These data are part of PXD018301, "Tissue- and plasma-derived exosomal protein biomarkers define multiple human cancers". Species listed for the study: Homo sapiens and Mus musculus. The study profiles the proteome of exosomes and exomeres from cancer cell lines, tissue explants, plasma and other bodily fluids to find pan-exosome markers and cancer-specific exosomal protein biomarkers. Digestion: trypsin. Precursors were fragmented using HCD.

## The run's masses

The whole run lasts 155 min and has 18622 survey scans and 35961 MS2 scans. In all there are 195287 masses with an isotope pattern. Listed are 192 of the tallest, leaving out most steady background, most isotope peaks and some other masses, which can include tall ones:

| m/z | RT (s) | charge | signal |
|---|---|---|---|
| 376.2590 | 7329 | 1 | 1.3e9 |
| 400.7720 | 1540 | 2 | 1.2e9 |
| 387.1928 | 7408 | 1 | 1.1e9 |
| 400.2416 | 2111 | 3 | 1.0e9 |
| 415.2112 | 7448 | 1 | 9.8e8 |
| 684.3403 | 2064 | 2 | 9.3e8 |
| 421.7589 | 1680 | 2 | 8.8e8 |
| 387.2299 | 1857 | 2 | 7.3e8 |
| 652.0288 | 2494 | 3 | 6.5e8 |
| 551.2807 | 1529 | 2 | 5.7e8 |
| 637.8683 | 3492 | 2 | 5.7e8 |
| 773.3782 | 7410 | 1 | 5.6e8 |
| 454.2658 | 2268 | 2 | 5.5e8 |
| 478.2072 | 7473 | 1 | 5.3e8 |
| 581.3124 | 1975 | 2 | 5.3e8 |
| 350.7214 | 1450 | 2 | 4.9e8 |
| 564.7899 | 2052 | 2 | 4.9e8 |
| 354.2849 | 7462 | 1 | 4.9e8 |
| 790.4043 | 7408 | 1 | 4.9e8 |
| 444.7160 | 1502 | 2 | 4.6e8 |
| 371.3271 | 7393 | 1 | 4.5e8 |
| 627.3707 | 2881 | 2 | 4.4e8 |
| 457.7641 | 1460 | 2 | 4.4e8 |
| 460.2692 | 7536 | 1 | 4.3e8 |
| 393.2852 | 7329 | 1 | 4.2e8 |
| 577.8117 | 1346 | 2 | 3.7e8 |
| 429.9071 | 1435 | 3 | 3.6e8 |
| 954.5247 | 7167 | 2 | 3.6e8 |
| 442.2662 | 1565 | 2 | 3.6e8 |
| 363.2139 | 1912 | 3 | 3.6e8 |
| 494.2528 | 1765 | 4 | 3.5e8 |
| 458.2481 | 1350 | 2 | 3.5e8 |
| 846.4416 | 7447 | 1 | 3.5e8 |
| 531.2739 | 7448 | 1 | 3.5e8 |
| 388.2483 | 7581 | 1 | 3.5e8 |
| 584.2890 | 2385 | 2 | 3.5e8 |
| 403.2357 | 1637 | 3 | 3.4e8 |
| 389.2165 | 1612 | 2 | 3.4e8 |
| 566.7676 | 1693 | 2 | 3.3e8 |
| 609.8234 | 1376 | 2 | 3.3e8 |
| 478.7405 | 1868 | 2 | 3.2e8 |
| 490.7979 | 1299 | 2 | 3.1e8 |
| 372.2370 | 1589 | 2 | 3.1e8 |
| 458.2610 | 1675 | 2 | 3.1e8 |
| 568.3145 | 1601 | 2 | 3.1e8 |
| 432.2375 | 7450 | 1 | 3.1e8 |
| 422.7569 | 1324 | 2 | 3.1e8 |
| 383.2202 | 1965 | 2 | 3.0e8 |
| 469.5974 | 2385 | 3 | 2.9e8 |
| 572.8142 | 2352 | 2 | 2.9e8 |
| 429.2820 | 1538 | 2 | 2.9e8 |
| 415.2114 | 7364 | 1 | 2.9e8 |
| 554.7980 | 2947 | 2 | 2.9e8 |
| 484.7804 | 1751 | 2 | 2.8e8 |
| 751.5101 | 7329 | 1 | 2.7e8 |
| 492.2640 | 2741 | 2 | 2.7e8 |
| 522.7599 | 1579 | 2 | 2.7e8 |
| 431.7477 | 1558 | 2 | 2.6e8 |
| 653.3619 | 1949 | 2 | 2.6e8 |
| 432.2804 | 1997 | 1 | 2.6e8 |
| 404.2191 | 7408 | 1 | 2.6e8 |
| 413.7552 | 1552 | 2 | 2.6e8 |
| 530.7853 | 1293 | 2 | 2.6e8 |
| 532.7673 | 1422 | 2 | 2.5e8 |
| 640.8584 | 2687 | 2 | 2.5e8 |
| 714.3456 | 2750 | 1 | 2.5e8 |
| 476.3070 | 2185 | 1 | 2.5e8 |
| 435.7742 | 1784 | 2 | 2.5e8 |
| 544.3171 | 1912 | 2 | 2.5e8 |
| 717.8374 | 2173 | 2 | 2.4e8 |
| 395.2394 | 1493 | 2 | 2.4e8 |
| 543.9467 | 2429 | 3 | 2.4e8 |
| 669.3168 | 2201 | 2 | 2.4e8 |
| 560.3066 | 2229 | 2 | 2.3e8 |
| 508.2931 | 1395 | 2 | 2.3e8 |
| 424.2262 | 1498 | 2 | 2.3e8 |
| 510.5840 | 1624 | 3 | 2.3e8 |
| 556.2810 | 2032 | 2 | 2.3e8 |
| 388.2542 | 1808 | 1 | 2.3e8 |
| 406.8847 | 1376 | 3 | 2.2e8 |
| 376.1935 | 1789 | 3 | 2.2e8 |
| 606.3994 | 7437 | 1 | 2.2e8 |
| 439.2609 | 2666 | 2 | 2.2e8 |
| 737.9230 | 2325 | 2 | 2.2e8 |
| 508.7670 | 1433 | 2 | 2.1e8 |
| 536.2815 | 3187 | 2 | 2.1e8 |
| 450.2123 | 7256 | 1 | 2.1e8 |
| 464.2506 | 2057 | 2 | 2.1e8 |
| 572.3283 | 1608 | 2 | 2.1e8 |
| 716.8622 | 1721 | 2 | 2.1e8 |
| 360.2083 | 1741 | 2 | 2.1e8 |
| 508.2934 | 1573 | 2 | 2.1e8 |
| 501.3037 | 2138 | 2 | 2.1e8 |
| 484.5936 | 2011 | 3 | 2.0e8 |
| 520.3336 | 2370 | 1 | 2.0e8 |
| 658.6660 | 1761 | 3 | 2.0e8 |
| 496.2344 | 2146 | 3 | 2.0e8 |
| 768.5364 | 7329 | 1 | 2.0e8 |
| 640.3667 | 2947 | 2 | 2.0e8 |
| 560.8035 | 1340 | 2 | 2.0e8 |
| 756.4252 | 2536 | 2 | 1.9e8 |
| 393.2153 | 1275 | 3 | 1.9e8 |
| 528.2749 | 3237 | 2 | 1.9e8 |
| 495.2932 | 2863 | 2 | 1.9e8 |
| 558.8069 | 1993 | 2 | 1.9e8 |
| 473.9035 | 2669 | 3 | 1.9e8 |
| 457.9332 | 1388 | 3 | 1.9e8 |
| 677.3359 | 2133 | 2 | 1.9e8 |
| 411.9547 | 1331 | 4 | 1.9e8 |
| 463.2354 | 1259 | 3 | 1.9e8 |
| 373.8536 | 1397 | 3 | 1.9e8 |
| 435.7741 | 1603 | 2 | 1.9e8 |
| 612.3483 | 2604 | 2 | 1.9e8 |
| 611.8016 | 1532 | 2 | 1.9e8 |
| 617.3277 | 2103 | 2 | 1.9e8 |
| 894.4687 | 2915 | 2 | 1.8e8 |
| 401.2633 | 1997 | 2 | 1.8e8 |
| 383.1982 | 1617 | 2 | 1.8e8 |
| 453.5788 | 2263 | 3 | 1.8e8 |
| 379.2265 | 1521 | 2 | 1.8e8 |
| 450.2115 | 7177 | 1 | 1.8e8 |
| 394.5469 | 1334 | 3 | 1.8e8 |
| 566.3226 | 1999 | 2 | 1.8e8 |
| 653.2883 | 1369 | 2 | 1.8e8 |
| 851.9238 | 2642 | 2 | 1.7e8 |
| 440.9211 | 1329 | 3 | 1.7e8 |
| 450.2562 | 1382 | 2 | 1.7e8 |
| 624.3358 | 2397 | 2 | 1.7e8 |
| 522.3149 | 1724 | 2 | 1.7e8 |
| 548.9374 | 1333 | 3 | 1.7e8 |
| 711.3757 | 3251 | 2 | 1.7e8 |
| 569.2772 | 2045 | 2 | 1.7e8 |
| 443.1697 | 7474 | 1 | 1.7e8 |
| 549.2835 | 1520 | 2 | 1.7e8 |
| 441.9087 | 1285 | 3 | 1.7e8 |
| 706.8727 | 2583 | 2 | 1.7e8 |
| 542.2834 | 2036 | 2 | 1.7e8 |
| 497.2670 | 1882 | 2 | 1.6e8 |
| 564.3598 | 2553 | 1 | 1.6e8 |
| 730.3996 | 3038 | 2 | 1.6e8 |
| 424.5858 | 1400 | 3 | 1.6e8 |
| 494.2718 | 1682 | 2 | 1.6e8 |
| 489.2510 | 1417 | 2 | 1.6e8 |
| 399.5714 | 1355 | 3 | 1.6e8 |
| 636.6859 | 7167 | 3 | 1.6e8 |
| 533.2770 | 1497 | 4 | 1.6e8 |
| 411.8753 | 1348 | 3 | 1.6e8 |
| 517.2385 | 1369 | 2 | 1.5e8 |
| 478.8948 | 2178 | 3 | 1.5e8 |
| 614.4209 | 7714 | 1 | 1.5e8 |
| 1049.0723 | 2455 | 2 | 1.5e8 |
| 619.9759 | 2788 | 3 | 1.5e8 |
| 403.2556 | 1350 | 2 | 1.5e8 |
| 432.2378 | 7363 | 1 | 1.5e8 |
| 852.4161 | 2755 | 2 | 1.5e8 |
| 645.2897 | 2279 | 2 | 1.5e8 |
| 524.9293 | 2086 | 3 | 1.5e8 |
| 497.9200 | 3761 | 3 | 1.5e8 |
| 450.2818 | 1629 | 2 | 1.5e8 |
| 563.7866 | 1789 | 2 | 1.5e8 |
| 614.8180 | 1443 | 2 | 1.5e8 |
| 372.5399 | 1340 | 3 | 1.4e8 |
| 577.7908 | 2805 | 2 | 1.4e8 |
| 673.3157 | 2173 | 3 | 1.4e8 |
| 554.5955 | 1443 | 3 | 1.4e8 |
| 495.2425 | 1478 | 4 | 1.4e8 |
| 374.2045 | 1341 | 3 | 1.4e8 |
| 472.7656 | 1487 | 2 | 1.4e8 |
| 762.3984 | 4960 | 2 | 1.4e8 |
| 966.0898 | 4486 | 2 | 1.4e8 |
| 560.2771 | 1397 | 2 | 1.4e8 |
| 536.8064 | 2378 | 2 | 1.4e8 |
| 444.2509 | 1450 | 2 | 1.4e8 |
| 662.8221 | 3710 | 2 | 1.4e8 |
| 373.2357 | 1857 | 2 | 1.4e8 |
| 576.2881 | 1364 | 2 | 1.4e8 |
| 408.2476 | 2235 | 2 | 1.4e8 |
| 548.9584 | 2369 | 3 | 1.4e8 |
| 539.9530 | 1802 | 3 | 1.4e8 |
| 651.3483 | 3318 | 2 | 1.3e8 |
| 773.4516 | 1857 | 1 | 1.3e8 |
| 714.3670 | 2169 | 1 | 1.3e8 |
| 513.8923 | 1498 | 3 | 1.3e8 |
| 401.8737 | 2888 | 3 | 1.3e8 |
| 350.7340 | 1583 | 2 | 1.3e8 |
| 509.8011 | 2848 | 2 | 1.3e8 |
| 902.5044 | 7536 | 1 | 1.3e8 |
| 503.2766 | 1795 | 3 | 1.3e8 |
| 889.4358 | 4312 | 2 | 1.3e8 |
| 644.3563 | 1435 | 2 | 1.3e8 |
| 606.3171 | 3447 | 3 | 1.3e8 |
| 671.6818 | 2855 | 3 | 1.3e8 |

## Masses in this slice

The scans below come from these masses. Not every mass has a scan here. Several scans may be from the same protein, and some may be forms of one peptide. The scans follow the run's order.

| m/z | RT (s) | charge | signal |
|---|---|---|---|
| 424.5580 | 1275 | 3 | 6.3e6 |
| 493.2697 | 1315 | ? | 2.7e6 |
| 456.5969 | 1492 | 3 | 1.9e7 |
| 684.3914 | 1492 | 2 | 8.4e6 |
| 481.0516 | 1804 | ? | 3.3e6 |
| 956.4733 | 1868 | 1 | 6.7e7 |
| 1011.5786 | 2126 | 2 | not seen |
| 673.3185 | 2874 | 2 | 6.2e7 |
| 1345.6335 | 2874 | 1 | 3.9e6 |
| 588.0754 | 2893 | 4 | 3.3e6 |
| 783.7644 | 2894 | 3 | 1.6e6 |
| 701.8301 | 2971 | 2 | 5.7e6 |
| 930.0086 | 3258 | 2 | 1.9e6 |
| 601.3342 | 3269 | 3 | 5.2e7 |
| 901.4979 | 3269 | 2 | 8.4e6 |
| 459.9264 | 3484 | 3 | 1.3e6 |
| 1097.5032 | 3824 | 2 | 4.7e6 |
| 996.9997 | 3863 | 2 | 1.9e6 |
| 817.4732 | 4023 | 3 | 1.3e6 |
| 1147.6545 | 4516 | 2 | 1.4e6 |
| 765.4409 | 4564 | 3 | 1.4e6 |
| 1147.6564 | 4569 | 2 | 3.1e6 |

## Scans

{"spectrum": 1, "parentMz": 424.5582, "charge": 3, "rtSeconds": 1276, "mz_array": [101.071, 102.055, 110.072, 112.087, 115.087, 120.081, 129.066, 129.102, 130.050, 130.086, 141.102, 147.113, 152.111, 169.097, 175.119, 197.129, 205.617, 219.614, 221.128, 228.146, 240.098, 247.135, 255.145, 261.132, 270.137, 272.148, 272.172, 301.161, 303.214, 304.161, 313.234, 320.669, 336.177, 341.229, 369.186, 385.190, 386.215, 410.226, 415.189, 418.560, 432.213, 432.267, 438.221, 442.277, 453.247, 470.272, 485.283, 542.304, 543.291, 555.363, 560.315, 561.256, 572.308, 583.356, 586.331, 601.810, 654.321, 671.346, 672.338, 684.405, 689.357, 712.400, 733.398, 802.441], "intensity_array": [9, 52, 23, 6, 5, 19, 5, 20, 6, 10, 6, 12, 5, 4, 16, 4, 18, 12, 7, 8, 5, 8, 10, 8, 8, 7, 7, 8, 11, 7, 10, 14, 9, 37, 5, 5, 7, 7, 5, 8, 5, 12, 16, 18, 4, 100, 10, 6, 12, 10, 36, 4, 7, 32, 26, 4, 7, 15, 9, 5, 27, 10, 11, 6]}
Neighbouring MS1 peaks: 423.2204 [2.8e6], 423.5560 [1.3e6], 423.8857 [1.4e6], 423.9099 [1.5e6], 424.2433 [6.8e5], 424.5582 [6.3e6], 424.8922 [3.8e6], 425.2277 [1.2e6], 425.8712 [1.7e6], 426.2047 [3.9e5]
Ions assigned: y5 = 586.331, imm H = 110.072, imm F = 120.081, b4 = 438.221, y1 = 175.119, b4(2+) = 219.614, y6 = 733.398, y4 = 485.283, y2-NH3 = 255.145, b5-H2O(2+) = 261.132, b5(2+) = 270.137, parent-H2O(3+) = 418.560, b3 = 301.161, y2 = 272.172, y3 = 386.215, a4 = 410.226, imm R-NH3 = 112.087, y3-NH3 = 369.186, b7-H2O(2+) = 385.190
Top candidate: RSGHTFTVNPR (prob. 99%)

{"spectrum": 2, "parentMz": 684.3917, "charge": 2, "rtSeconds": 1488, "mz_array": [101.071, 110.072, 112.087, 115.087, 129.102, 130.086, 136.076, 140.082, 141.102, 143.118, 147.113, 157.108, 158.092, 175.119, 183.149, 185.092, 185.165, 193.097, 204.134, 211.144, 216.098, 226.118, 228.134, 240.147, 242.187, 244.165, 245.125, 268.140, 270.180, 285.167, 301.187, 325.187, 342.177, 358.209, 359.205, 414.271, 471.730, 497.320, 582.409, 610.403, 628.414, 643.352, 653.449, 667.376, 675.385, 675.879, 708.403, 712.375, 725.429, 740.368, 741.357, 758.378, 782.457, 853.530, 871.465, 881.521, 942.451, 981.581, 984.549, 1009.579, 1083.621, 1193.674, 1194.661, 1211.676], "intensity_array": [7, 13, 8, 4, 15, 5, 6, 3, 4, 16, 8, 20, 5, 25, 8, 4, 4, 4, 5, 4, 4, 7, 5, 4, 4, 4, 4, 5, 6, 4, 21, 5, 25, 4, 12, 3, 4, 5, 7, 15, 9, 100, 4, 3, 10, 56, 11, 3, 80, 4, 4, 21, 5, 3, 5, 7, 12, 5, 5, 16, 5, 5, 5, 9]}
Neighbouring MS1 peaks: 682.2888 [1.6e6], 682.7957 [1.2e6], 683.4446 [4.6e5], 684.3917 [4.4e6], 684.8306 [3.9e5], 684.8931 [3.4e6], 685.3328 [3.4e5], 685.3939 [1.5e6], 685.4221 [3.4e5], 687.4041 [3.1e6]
Ions assigned: y6 = 643.352, b6 = 725.429, parent-NH3(2+) = 675.879, y3-NH3 = 342.177, y1 = 175.119, y7 = 758.378, y1-H2O = 157.108, b9 = 1009.579, b5 = 610.403, y3 = 359.205, b6-NH3 = 708.403, parent-H2O(2+) = 675.385, y11 = 1211.676, imm R-NH3 = 112.087, a5 = 582.409, b8 = 881.521, imm Q = 101.071, int(QP) = 226.118, y10 = 1083.621, b7 = 782.457, int(VQP) = 325.187, a9 = 981.581, b4 = 497.320, b2-NH3 = 268.140, y8 = 871.465, y1-NH3 = 158.092, b11 = 1193.674, y9 = 984.549, int(QV) = 228.134, y2-NH3 = 245.125, int(PS) = 185.092, y7-H2O = 740.368, y7-NH3 = 741.357, b2 = 285.167, a8 = 853.530
Top candidate: RQVLLN[Deamidated]GVQPSR (prob. 99%)

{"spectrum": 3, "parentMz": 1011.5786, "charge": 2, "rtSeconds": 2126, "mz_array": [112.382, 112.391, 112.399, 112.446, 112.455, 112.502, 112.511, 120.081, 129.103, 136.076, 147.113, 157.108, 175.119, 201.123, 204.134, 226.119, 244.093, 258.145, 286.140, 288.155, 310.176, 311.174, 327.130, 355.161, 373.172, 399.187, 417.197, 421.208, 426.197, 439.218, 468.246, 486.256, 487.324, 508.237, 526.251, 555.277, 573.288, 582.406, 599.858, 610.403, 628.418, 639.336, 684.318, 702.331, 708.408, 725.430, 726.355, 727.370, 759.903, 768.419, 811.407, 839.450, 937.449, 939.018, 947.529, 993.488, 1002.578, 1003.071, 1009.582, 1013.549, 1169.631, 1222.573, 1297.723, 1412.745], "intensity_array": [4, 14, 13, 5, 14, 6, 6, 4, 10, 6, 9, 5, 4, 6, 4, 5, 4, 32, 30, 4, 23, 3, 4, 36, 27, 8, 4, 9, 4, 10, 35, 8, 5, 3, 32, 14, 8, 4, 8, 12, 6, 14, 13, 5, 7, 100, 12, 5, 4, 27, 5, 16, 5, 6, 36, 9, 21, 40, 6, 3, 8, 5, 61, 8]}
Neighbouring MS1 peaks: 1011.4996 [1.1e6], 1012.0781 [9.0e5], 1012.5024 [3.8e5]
Compared with scan 2, this peptide measures about 654.37 Da heavier. Shared peaks include that scan's b5, b6 and b9. Shifted by that mass: that scan's y6 to 1297.723 (y13 here), y7 to 1412.745 (y14 here).
Ions assigned: b6 = 725.430, y13 = 1297.723, parent-NH3(2+) = 1003.071, int(LN[Deamidated]G) = 286.140, b14(2+) = 768.419, parent-H2O(2+) = 1002.578, b5 = 610.403, y1-H2O = 129.103, y1 = 147.113, y14 = 1412.745, b6-NH3 = 708.408, b9 = 1009.582, y5 = 487.324, a5 = 582.406, y2 = 204.134, b14-NH3(2+) = 759.903
Top candidate: RQVLLN[Deamidated]GVQPSRADALVGK (prob. 75%)

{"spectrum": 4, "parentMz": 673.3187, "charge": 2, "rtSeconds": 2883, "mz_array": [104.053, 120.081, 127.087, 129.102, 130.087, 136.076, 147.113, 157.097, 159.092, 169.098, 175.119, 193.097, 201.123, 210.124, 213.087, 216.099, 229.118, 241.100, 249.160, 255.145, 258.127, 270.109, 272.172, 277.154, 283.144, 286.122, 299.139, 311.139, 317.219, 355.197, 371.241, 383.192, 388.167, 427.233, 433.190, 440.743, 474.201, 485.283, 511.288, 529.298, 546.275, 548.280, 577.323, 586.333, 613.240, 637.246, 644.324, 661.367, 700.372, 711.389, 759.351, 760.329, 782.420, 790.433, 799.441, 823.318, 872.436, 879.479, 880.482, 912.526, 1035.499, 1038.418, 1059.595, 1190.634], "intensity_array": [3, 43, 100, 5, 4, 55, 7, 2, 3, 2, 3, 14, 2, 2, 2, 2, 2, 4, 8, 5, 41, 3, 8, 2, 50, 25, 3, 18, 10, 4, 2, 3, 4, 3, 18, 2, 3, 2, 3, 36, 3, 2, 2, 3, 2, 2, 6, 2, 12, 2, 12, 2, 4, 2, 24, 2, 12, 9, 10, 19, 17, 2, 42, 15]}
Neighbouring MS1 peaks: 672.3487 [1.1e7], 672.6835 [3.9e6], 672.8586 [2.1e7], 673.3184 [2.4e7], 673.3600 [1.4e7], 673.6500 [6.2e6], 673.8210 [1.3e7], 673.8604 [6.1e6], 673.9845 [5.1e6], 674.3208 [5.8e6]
Ions assigned: imm Y = 136.076, a2 = 283.144, imm F = 120.081, y5 = 529.298, b2 = 311.139, y9 = 1035.499, y7 = 759.351, y8 = 872.436, y3 = 317.219, y1 = 147.113, y6 = 644.324, y1-H2O = 129.102, y1-NH3 = 130.087, int(PDGL) = 383.192, int(PDG) = 270.109, b3 = 474.201, y5-H2O = 511.288
Top candidate: FYYIDDPDGLK (prob. 99%)

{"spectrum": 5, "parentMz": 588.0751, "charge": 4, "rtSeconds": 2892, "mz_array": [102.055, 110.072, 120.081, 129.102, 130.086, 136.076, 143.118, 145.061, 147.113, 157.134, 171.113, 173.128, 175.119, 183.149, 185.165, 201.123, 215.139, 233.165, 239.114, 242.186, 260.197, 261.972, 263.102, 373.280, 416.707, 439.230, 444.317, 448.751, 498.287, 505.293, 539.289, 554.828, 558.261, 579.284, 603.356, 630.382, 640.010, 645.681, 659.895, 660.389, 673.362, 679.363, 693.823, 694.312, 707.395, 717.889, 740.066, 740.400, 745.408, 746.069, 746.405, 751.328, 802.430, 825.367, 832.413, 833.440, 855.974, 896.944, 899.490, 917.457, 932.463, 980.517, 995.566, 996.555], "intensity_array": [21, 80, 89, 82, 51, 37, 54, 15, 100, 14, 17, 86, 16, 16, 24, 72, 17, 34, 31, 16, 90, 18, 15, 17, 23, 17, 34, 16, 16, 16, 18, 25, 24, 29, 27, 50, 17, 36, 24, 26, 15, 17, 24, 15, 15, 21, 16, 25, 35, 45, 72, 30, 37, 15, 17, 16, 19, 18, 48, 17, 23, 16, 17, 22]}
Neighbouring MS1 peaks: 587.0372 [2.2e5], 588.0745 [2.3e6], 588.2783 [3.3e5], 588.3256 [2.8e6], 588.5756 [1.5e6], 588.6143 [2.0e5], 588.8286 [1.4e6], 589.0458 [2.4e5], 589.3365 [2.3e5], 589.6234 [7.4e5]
Ions assigned: y1 = 147.113, y2 = 260.197, a2 = 173.128, y1-H2O = 129.102, imm H = 110.072, y21(3+) iso1 = 746.405, b2 = 201.123, y1-NH3 = 130.086, y6 = 630.382, y17(2+) = 899.490, y21(3+) = 746.069, y8 = 802.430, y18(3+) = 645.681, y7 = 745.408, y4 = 444.317, int(TH) = 239.114, b11(2+) = 603.356, b10(2+) = 554.828, y14-NH3(2+) = 740.400, b12(2+) = 659.895, imm E = 102.055, y16(2+) = 855.974, int(LT) = 215.139, y3 = 373.280, int(SLTH) = 439.230, y19(3+) = 679.363, y9 = 917.457, b9(2+) = 505.293, y2-H2O = 242.186
Top candidate: ISLTHSLTRVPINDGN[Deamidated]GEAILK (prob. 99%)

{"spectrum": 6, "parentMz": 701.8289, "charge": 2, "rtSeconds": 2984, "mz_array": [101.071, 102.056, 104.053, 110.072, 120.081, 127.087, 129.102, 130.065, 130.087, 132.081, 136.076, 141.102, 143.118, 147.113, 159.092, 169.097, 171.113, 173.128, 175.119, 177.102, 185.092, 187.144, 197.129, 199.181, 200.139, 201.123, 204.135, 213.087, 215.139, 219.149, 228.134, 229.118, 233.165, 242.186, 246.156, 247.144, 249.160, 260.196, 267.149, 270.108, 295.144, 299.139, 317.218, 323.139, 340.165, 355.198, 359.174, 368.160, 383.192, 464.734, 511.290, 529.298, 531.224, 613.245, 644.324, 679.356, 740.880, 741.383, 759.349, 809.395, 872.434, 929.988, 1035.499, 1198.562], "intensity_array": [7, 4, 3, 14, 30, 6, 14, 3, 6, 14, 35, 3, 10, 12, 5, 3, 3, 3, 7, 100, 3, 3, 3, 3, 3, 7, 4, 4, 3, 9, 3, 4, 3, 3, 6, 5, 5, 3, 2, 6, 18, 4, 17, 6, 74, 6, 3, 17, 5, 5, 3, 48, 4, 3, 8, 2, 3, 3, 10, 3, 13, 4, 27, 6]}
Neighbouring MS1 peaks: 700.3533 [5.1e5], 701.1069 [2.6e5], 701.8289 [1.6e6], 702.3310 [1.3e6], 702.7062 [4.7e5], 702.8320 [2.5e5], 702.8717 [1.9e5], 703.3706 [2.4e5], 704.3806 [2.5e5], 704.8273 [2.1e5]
Relative to scan 4, this peptide measures about 57.02 Da heavier. The peaks in common include that scan's y1, y3, y5, y6, y8 and y9. Moved by the same mass: scan 4's b2 to 368.160, b3 to 531.224.
Ions assigned: a1 = 177.102, a2 = 340.165, y5 = 529.298, imm Y = 136.076, imm F = 120.081, y9 = 1035.499, b2 = 368.160, y3 = 317.218, y1-H2O = 129.102, y8 = 872.434, y1 = 147.113, int(GL-CO) = 143.118, y6 = 644.324, int(ID-CO) = 201.123, y1-NH3 = 130.087, y10 = 1198.562, int(PDG) = 270.108, int(PDGL) = 383.192, int(DP) = 213.087, b3 = 531.224, int(ID) = 229.118, y5-H2O = 511.290, int(GL) = 171.113, int(DP-CO) = 185.092, y2-H2O = 242.186, y2 = 260.196
Top candidate: [Carbamidomethyl]-FYYIDDPDGLK (prob. 85%)

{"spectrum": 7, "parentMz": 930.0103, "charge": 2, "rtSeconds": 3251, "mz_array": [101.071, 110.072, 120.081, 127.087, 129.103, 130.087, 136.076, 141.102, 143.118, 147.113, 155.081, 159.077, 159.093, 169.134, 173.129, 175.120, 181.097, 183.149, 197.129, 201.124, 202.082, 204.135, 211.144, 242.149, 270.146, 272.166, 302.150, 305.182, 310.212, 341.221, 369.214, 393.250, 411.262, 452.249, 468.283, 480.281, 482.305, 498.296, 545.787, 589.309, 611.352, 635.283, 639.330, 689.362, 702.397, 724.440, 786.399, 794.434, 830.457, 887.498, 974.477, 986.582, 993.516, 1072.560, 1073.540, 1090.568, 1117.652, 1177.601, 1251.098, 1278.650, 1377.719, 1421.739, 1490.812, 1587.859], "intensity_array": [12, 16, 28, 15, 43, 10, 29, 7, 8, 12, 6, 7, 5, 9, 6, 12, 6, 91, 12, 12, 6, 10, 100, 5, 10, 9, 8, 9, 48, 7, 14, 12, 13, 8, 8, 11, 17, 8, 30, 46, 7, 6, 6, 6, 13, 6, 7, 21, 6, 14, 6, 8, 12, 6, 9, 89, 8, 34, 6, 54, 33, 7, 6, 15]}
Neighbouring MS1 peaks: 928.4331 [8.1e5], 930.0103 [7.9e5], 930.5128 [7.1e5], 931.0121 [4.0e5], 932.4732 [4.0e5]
Ions assigned: no ion series assigned
Top candidate: no confident match

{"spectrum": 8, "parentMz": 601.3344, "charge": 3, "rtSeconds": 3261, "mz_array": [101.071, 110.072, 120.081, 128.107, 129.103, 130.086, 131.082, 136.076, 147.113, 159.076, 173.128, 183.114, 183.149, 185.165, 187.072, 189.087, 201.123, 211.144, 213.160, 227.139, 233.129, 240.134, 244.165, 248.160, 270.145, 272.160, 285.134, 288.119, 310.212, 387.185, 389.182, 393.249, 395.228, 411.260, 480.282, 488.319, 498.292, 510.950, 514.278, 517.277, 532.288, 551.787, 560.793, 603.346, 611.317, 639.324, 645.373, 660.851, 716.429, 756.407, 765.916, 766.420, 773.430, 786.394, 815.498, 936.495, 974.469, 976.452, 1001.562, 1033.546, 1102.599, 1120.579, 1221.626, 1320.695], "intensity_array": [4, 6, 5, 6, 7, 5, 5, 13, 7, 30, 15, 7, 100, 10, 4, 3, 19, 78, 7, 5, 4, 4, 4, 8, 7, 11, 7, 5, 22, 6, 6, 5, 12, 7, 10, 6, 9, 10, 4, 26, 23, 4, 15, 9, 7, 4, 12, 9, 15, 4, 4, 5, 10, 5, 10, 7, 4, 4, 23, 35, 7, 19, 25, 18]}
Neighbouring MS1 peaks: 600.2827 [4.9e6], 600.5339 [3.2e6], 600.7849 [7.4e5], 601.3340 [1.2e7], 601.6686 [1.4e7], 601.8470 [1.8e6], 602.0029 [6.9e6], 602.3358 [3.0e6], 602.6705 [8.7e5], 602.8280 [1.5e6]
Ions assigned: int(IP-CO) = 183.149, int(IP) = 211.144, y8 = 1033.546, b2 = 159.076, y8(2+) = 517.277, y10 = 1221.626, y4 = 532.288, int(PIV) = 310.212, y9 = 1120.579, int(VT) = 201.123, y11 = 1320.695, int(VT-CO) = 173.128, y9(2+) = 560.793, imm Y = 136.076, y3 = 395.228, y5 = 645.373, b3 = 272.160, int(IV-CO) = 185.165, y6 = 773.430, y13(3+) = 510.950, int(PIVTS) = 498.292, y11(2+) = 660.851, y2 = 248.160, y1 = 147.113, int(VT-H2O) = 183.114, int(HF) = 285.134, int(IV) = 213.160, int(PIVT) = 411.260, y10(2+) = 611.317, y7 = 936.495, y1-H2O = 129.103, int(PYQ) = 389.182, imm H = 110.072, a2 = 131.082, imm F = 120.081, y13(2+) iso1 = 766.420, int(PYQIHF) = 786.394, y1-NH3 = 130.086, y13(2+) = 765.916, imm Q = 101.071, y6-NH3 = 756.407, int(PYQIH) = 639.324, y9-H2O(2+) = 551.787, y4-H2O = 514.278, a3 = 244.165, int(TS) = 189.087
Top candidate: TGIPIVTSPYQIHFTK (prob. 99%)

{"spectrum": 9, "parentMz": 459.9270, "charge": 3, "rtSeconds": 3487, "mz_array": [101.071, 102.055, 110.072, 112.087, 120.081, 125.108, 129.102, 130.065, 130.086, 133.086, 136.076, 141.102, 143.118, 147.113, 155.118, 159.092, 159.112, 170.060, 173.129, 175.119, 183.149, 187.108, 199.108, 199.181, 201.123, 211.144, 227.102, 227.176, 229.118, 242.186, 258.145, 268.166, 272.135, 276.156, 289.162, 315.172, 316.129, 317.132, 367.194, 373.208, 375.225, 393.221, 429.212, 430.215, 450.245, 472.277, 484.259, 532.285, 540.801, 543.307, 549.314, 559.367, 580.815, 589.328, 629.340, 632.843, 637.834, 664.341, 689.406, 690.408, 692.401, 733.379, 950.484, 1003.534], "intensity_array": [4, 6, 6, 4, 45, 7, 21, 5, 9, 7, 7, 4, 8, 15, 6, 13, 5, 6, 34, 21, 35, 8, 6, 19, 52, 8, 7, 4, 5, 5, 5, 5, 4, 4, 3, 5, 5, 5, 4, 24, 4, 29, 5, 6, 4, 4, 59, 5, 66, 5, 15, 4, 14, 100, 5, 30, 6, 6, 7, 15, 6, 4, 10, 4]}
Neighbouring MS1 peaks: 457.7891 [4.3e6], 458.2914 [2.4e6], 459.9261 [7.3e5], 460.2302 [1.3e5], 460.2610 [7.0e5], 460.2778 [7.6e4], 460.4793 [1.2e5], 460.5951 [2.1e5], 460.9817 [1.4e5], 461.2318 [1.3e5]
Ions assigned: y9(2+) = 589.328, y8(2+) = 540.801, y7(2+) = 484.259, b2 = 201.123, imm F = 120.081, int(PI-CO) = 183.149, a2 = 173.129, y10(2+) = 632.843, y9(3+) = 393.221, y1 = 175.119, y4 = 549.314, y9-NH3(2+) = 580.815, y7-NH3 = 950.484, int(PI) = 211.144, y5 = 664.341, int(PIFRD) = 629.340, y4-NH3 = 532.285, imm R-NH3 = 112.087, y2-NH3 = 272.135, y2 = 289.162
Top candidate: LSPIFRDFLNR (prob. 99%)

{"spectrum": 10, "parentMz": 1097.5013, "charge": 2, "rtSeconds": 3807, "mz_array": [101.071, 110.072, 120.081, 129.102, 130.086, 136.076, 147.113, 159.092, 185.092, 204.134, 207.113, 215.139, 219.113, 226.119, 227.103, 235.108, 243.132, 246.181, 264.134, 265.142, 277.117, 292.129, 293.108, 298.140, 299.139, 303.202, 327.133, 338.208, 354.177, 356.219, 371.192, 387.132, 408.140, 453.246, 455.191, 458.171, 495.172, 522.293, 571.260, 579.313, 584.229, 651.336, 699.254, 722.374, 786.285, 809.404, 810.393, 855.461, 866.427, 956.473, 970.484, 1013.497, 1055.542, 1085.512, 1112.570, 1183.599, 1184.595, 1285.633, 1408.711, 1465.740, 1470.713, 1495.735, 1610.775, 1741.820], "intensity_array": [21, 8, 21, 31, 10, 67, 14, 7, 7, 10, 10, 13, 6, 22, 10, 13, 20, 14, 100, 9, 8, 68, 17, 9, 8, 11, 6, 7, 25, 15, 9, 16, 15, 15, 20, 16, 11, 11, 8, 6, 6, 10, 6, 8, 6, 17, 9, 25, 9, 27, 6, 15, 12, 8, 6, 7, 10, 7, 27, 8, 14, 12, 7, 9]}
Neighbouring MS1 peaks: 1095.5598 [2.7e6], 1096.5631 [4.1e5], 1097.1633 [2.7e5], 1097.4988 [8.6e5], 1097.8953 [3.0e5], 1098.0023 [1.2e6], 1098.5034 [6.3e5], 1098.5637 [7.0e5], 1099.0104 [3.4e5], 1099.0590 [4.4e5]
Ions assigned: a2 = 264.134, b2 = 292.129, imm Y = 136.076, y1-H2O = 129.102, y8 = 956.473, y12 = 1408.711, int(PQQ) = 354.177, int(PQ) = 226.119, a1 = 101.071, imm F = 120.081, b3 = 455.191, y7 = 809.404, int(YED) = 408.140, int(PQQV) = 453.246, y1 = 147.113, y2 = 246.181, int(FS) = 235.108, y13 = 1495.735, y9 = 1055.542, y4 = 522.293, int(YEDS) = 495.172, int(FS-CO) = 207.113, y10 iso1 = 1184.595, y1-NH3 = 130.086, y5 = 651.336, y6 = 722.374, int(EF) = 277.117, int(YY-CO) = 299.139, y10 = 1183.599, y14 = 1610.775, int(SP) = 185.092, int(YY) = 327.133
Top candidate: [Carbamidomethyl]-AYYEDSPQQVFSAEFEVK (prob. 65%)

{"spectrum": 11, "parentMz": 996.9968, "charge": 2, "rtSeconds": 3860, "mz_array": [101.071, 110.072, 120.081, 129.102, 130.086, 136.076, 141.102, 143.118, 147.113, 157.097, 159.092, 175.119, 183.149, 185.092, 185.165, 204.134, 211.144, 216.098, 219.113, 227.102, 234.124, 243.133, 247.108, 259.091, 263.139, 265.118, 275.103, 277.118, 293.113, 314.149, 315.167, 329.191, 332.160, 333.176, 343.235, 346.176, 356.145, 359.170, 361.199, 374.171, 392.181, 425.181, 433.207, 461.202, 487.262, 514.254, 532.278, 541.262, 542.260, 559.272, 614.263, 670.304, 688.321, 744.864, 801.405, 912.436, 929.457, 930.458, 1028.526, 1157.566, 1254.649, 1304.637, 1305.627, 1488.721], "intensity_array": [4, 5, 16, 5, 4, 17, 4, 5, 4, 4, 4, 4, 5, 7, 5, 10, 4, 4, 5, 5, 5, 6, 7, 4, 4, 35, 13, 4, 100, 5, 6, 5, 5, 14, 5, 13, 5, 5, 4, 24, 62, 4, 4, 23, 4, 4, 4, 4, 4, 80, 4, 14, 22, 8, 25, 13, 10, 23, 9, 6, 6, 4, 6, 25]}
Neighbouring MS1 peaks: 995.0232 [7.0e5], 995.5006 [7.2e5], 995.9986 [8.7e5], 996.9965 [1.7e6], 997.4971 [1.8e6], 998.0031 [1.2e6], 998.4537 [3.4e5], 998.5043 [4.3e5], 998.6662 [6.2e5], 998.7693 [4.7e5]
Ions assigned: b2 = 293.113, y4 = 559.272, b3 = 392.181, a2 = 265.118, y6 = 801.405, y12 = 1488.721, b3-H2O = 374.171, int(PSFE) = 461.202, y5 = 688.321, imm Y = 136.076, imm F = 120.081, y2 = 333.176, y5-H2O = 670.304, y7-NH3 = 912.436, b2-H2O = 275.103, y7 = 929.457, y8 = 1028.526, y12(2+) = 744.864, int(PS) = 185.092, y9 = 1157.566, y2-H2O = 315.167, int(LE) = 243.133, y1-H2O = 129.102, int(PSF-H2O) = 314.149, int(EPE) = 356.145, int(PSF) = 332.160, int(EP) = 227.102, int(LP-CO) = 183.149, y1 = 147.113, int(LP) = 211.144, int(YV) = 263.139, int(FE) = 277.118, int(PS-CO) = 157.097, y1-NH3 = 130.086, y4-H2O = 541.262, imm Q = 101.071, y10 = 1304.637
Top candidate: EYVLPSFEVQLEPEE[Carbamidomethyl]K (prob. 75%)

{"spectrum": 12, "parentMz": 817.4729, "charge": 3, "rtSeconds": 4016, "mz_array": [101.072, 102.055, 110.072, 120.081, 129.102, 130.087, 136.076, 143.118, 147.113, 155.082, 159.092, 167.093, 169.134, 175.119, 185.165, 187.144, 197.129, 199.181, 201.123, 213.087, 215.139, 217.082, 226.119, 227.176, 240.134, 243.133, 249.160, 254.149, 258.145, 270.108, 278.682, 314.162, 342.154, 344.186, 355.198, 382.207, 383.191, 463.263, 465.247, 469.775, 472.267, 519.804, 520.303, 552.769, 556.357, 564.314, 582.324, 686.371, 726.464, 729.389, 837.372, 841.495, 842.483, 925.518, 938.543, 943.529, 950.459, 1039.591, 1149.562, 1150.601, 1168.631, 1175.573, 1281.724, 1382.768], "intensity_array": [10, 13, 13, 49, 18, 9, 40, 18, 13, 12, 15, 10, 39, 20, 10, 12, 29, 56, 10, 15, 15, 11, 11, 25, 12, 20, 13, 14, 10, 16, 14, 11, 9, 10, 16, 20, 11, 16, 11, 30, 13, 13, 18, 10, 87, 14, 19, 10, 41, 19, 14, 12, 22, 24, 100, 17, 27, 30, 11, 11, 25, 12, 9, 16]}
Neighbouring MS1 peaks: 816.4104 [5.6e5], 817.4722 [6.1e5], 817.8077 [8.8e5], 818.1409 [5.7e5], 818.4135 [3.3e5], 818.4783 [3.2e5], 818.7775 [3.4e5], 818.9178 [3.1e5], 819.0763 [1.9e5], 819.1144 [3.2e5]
Ions assigned: y8 = 938.543, y4 = 556.357, a2 = 199.181, imm F = 120.081, y6 = 726.464, int(PV-CO) = 169.134, y9 = 1039.591, y8(2+) = 469.775, int(PV) = 197.129, b2 = 227.176, y10 = 1168.631, y1 = 175.119, int(IE) = 243.133, int(PVGQ) = 382.207, int(PVGQTV) = 582.324, y9(2+) = 520.303, y12 = 1382.768, int(PDG) = 270.108, int(IT) = 215.139, int(PD) = 213.087, int(PVG) = 254.149, y4(2+) = 278.682, imm E = 102.055, int(IT-CO) = 187.144, y7 = 841.495, int(PDGI) = 383.191, int(TV) = 201.123, imm Q = 101.072, y11 = 1281.724
Top candidate: LLPVGQTVFITIETPDGIPVK[Carbamidomethyl]R (prob. 40%)

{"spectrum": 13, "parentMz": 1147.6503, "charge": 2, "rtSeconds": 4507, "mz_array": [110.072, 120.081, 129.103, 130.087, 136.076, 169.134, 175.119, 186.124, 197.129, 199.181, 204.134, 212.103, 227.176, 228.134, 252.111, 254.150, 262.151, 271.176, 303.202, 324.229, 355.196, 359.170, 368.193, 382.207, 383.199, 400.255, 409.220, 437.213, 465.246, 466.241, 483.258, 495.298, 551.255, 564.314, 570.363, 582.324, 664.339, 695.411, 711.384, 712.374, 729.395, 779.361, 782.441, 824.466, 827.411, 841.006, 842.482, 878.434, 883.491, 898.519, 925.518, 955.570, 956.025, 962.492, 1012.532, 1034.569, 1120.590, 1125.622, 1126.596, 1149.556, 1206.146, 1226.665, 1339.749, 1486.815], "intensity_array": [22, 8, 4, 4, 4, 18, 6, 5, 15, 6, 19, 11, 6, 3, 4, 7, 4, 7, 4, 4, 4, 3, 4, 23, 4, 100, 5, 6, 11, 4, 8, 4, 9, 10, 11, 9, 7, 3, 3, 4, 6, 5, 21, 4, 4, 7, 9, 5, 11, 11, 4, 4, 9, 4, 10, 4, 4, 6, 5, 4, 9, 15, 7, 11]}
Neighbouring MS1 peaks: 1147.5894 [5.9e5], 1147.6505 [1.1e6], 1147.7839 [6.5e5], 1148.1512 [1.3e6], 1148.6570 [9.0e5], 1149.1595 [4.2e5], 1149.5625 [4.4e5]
Ions assigned: no ion series assigned
Top candidate: none found

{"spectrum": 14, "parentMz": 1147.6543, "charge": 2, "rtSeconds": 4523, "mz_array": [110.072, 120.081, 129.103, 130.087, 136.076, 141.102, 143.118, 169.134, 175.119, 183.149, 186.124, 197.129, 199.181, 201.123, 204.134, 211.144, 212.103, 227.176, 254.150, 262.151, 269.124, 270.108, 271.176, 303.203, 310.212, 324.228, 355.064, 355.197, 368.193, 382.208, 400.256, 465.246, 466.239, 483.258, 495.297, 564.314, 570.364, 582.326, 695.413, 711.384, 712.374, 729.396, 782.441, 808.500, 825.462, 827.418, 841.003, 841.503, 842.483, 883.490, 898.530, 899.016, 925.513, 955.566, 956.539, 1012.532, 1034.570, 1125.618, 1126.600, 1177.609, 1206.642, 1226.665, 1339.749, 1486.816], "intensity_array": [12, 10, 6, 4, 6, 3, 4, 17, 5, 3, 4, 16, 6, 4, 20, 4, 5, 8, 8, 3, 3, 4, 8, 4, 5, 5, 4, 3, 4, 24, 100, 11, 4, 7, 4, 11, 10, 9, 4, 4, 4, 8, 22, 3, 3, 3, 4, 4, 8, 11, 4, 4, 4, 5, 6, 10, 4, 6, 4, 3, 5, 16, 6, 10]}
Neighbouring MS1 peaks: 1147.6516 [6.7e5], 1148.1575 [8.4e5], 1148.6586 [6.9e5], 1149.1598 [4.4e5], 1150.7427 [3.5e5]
Ions assigned: no ion series assigned
Top candidate: unidentified

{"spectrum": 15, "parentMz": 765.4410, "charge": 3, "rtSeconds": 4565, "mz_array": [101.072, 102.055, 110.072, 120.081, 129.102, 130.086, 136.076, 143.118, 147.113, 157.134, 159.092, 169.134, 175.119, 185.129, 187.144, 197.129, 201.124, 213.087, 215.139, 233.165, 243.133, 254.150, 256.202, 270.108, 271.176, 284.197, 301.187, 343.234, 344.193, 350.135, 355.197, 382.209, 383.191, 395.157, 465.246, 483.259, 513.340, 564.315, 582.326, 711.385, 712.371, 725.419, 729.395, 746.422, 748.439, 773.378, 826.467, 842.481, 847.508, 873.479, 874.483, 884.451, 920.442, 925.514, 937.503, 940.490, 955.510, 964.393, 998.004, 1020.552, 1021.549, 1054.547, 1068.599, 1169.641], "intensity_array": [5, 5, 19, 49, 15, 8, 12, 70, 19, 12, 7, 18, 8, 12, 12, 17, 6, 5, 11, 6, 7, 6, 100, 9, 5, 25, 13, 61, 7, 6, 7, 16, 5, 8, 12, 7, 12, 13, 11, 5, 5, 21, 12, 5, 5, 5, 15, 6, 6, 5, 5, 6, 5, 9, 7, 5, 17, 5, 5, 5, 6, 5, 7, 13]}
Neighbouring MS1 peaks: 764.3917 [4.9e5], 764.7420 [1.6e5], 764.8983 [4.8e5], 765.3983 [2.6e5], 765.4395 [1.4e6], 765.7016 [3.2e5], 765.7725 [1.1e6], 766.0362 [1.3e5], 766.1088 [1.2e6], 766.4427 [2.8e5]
Ions assigned: a2 = 256.202, a1 = 143.118, y3 = 343.234, imm F = 120.081, b2 = 284.197, y7 = 725.419, y1 = 147.113, int(PV-CO) = 169.134, y9 = 955.510, int(PV) = 197.129, int(PVGQ) = 382.209, y1-H2O = 129.102, y8 = 826.467, y11 = 1169.641, int(IT-CO) = 187.144, y5 = 513.340, int(IT) = 215.139, int(PVGQTV) = 582.326, int(PDG) = 270.108, y1-NH3 = 130.086, y9-H2O = 937.503, int(PVGQT) = 483.259, y10 = 1068.599, int(IE) = 243.133, int(PVG) = 254.150, int(TV) = 201.124, b8-H2O = 847.508, b7-H2O = 748.439, imm Q = 101.072, imm E = 102.055, int(PDGI) = 383.191, int(PD) = 213.087
Top candidate: [Carbamidomethyl]-LLPVGQTVFITIETPDGIPVK (prob. 35%)

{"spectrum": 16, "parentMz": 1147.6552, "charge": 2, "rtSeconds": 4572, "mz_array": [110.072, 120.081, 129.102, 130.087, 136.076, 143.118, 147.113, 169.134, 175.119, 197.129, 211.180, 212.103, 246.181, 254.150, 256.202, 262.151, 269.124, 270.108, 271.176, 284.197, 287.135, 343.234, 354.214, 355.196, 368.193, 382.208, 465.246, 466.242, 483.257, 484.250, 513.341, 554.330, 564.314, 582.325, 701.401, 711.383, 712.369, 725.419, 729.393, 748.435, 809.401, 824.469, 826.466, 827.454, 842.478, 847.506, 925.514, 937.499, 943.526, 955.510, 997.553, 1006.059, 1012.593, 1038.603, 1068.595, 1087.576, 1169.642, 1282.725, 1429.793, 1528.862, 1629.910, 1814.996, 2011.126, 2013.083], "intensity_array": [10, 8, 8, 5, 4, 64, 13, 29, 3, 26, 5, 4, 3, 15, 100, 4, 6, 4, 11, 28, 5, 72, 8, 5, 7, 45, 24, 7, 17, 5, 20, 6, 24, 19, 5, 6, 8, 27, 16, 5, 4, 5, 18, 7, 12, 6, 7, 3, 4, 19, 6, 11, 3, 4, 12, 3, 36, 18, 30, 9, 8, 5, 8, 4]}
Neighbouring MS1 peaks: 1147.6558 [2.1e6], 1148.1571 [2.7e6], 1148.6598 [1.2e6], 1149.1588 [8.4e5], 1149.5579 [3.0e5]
Ions assigned: a2 = 256.202, y3 = 343.234, a1 = 143.118, int(PVGQ) = 382.208, y11 = 1169.642, y13 = 1429.793, int(PV-CO) = 169.134, b2 = 284.197, y7 = 725.419, int(PV) = 197.129, y5 = 513.341, int(PVGQTV) = 582.325, y9 = 955.510, y8 = 826.466, y12 = 1282.725, int(PVGQT) = 483.257, int(PVG) = 254.150, y1 = 147.113, y10 = 1068.595, y19(2+) = 1006.059, y14 = 1528.862, imm F = 120.081, y15 = 1629.910, y1-H2O = 129.102, y19 = 2011.126, b8-H2O = 847.506, int(GQT-H2O) = 269.124, y19-NH3(2+) = 997.553, int(GQT) = 287.135, b7-H2O = 748.435, y17 = 1814.996, y1-NH3 = 130.087, int(PDG) = 270.108, y2 = 246.181, y9-H2O = 937.499
Top candidate: [Carbamidomethyl]-LLPVGQTVFITIETPDGIPVK (prob. 60%)

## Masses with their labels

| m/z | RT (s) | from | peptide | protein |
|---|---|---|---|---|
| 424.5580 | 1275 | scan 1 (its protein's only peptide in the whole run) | RSGHTFTVNPR | Ppp1r18 (rests on one peptide) |
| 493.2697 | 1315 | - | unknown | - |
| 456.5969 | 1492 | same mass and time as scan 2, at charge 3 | RQVLLN[Deamidated]GVQPSR | C3 of Bos taurus, a contaminant |
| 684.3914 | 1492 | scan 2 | RQVLLN[Deamidated]GVQPSR | C3 of Bos taurus, a contaminant |
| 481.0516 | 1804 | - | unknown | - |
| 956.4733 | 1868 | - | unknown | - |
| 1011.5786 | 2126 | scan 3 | RQVLLN[Deamidated]GVQPSRADALVGK (uncertain) | C3 of Bos taurus, a contaminant, if the peptide is right |
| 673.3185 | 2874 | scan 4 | FYYIDDPDGLK | C3 of Bos taurus, a contaminant |
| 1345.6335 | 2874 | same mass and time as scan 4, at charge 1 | FYYIDDPDGLK | C3 of Bos taurus, a contaminant |
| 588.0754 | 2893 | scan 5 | ISLTHSLTRVPINDGN[Deamidated]GEAILK | C3 of Bos taurus, a contaminant |
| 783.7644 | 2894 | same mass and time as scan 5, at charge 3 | ISLTHSLTRVPINDGN[Deamidated]GEAILK | C3 of Bos taurus, a contaminant |
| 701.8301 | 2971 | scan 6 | [Carbamidomethyl]-FYYIDDPDGLK | C3 of Bos taurus, a contaminant |
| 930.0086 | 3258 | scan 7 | unknown | - |
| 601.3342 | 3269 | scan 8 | TGIPIVTSPYQIHFTK | C3 of Bos taurus, a contaminant |
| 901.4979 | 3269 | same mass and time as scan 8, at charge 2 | TGIPIVTSPYQIHFTK | C3 of Bos taurus, a contaminant |
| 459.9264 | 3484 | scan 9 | LSPIFRDFLNR | Pak2 |
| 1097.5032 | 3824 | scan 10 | [Carbamidomethyl]-AYYEDSPQQVFSAEFEVK (uncertain) | C3 of Bos taurus, a contaminant, if the peptide is right |
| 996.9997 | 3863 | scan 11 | EYVLPSFEVQLEPEE[Carbamidomethyl]K (uncertain) | C3 of Bos taurus, a contaminant, if the peptide is right |
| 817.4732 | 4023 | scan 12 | LLPVGQTVFITIETPDGIPVK[Carbamidomethyl]R (only a guess) | C3 of Bos taurus, a contaminant, if the peptide is right |
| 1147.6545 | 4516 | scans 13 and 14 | unknown | - |
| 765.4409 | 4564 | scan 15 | [Carbamidomethyl]-LLPVGQTVFITIETPDGIPVK (only a guess) | C3 of Bos taurus, a contaminant, if the peptide is right |
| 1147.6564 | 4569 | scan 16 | [Carbamidomethyl]-LLPVGQTVFITIETPDGIPVK (uncertain) | C3 of Bos taurus, a contaminant, if the peptide is right |

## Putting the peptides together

- Scans 2, 4, 5, 6 and 8: 4 peptides of Complement C3 (C3, Q2UVX4, Bos taurus), a common contaminant. These scans cover residues 241-251, 281-314 and 343-358 of its 1661 residues. Scans 3, 10, 11, 12, 15 and 16 may belong here too.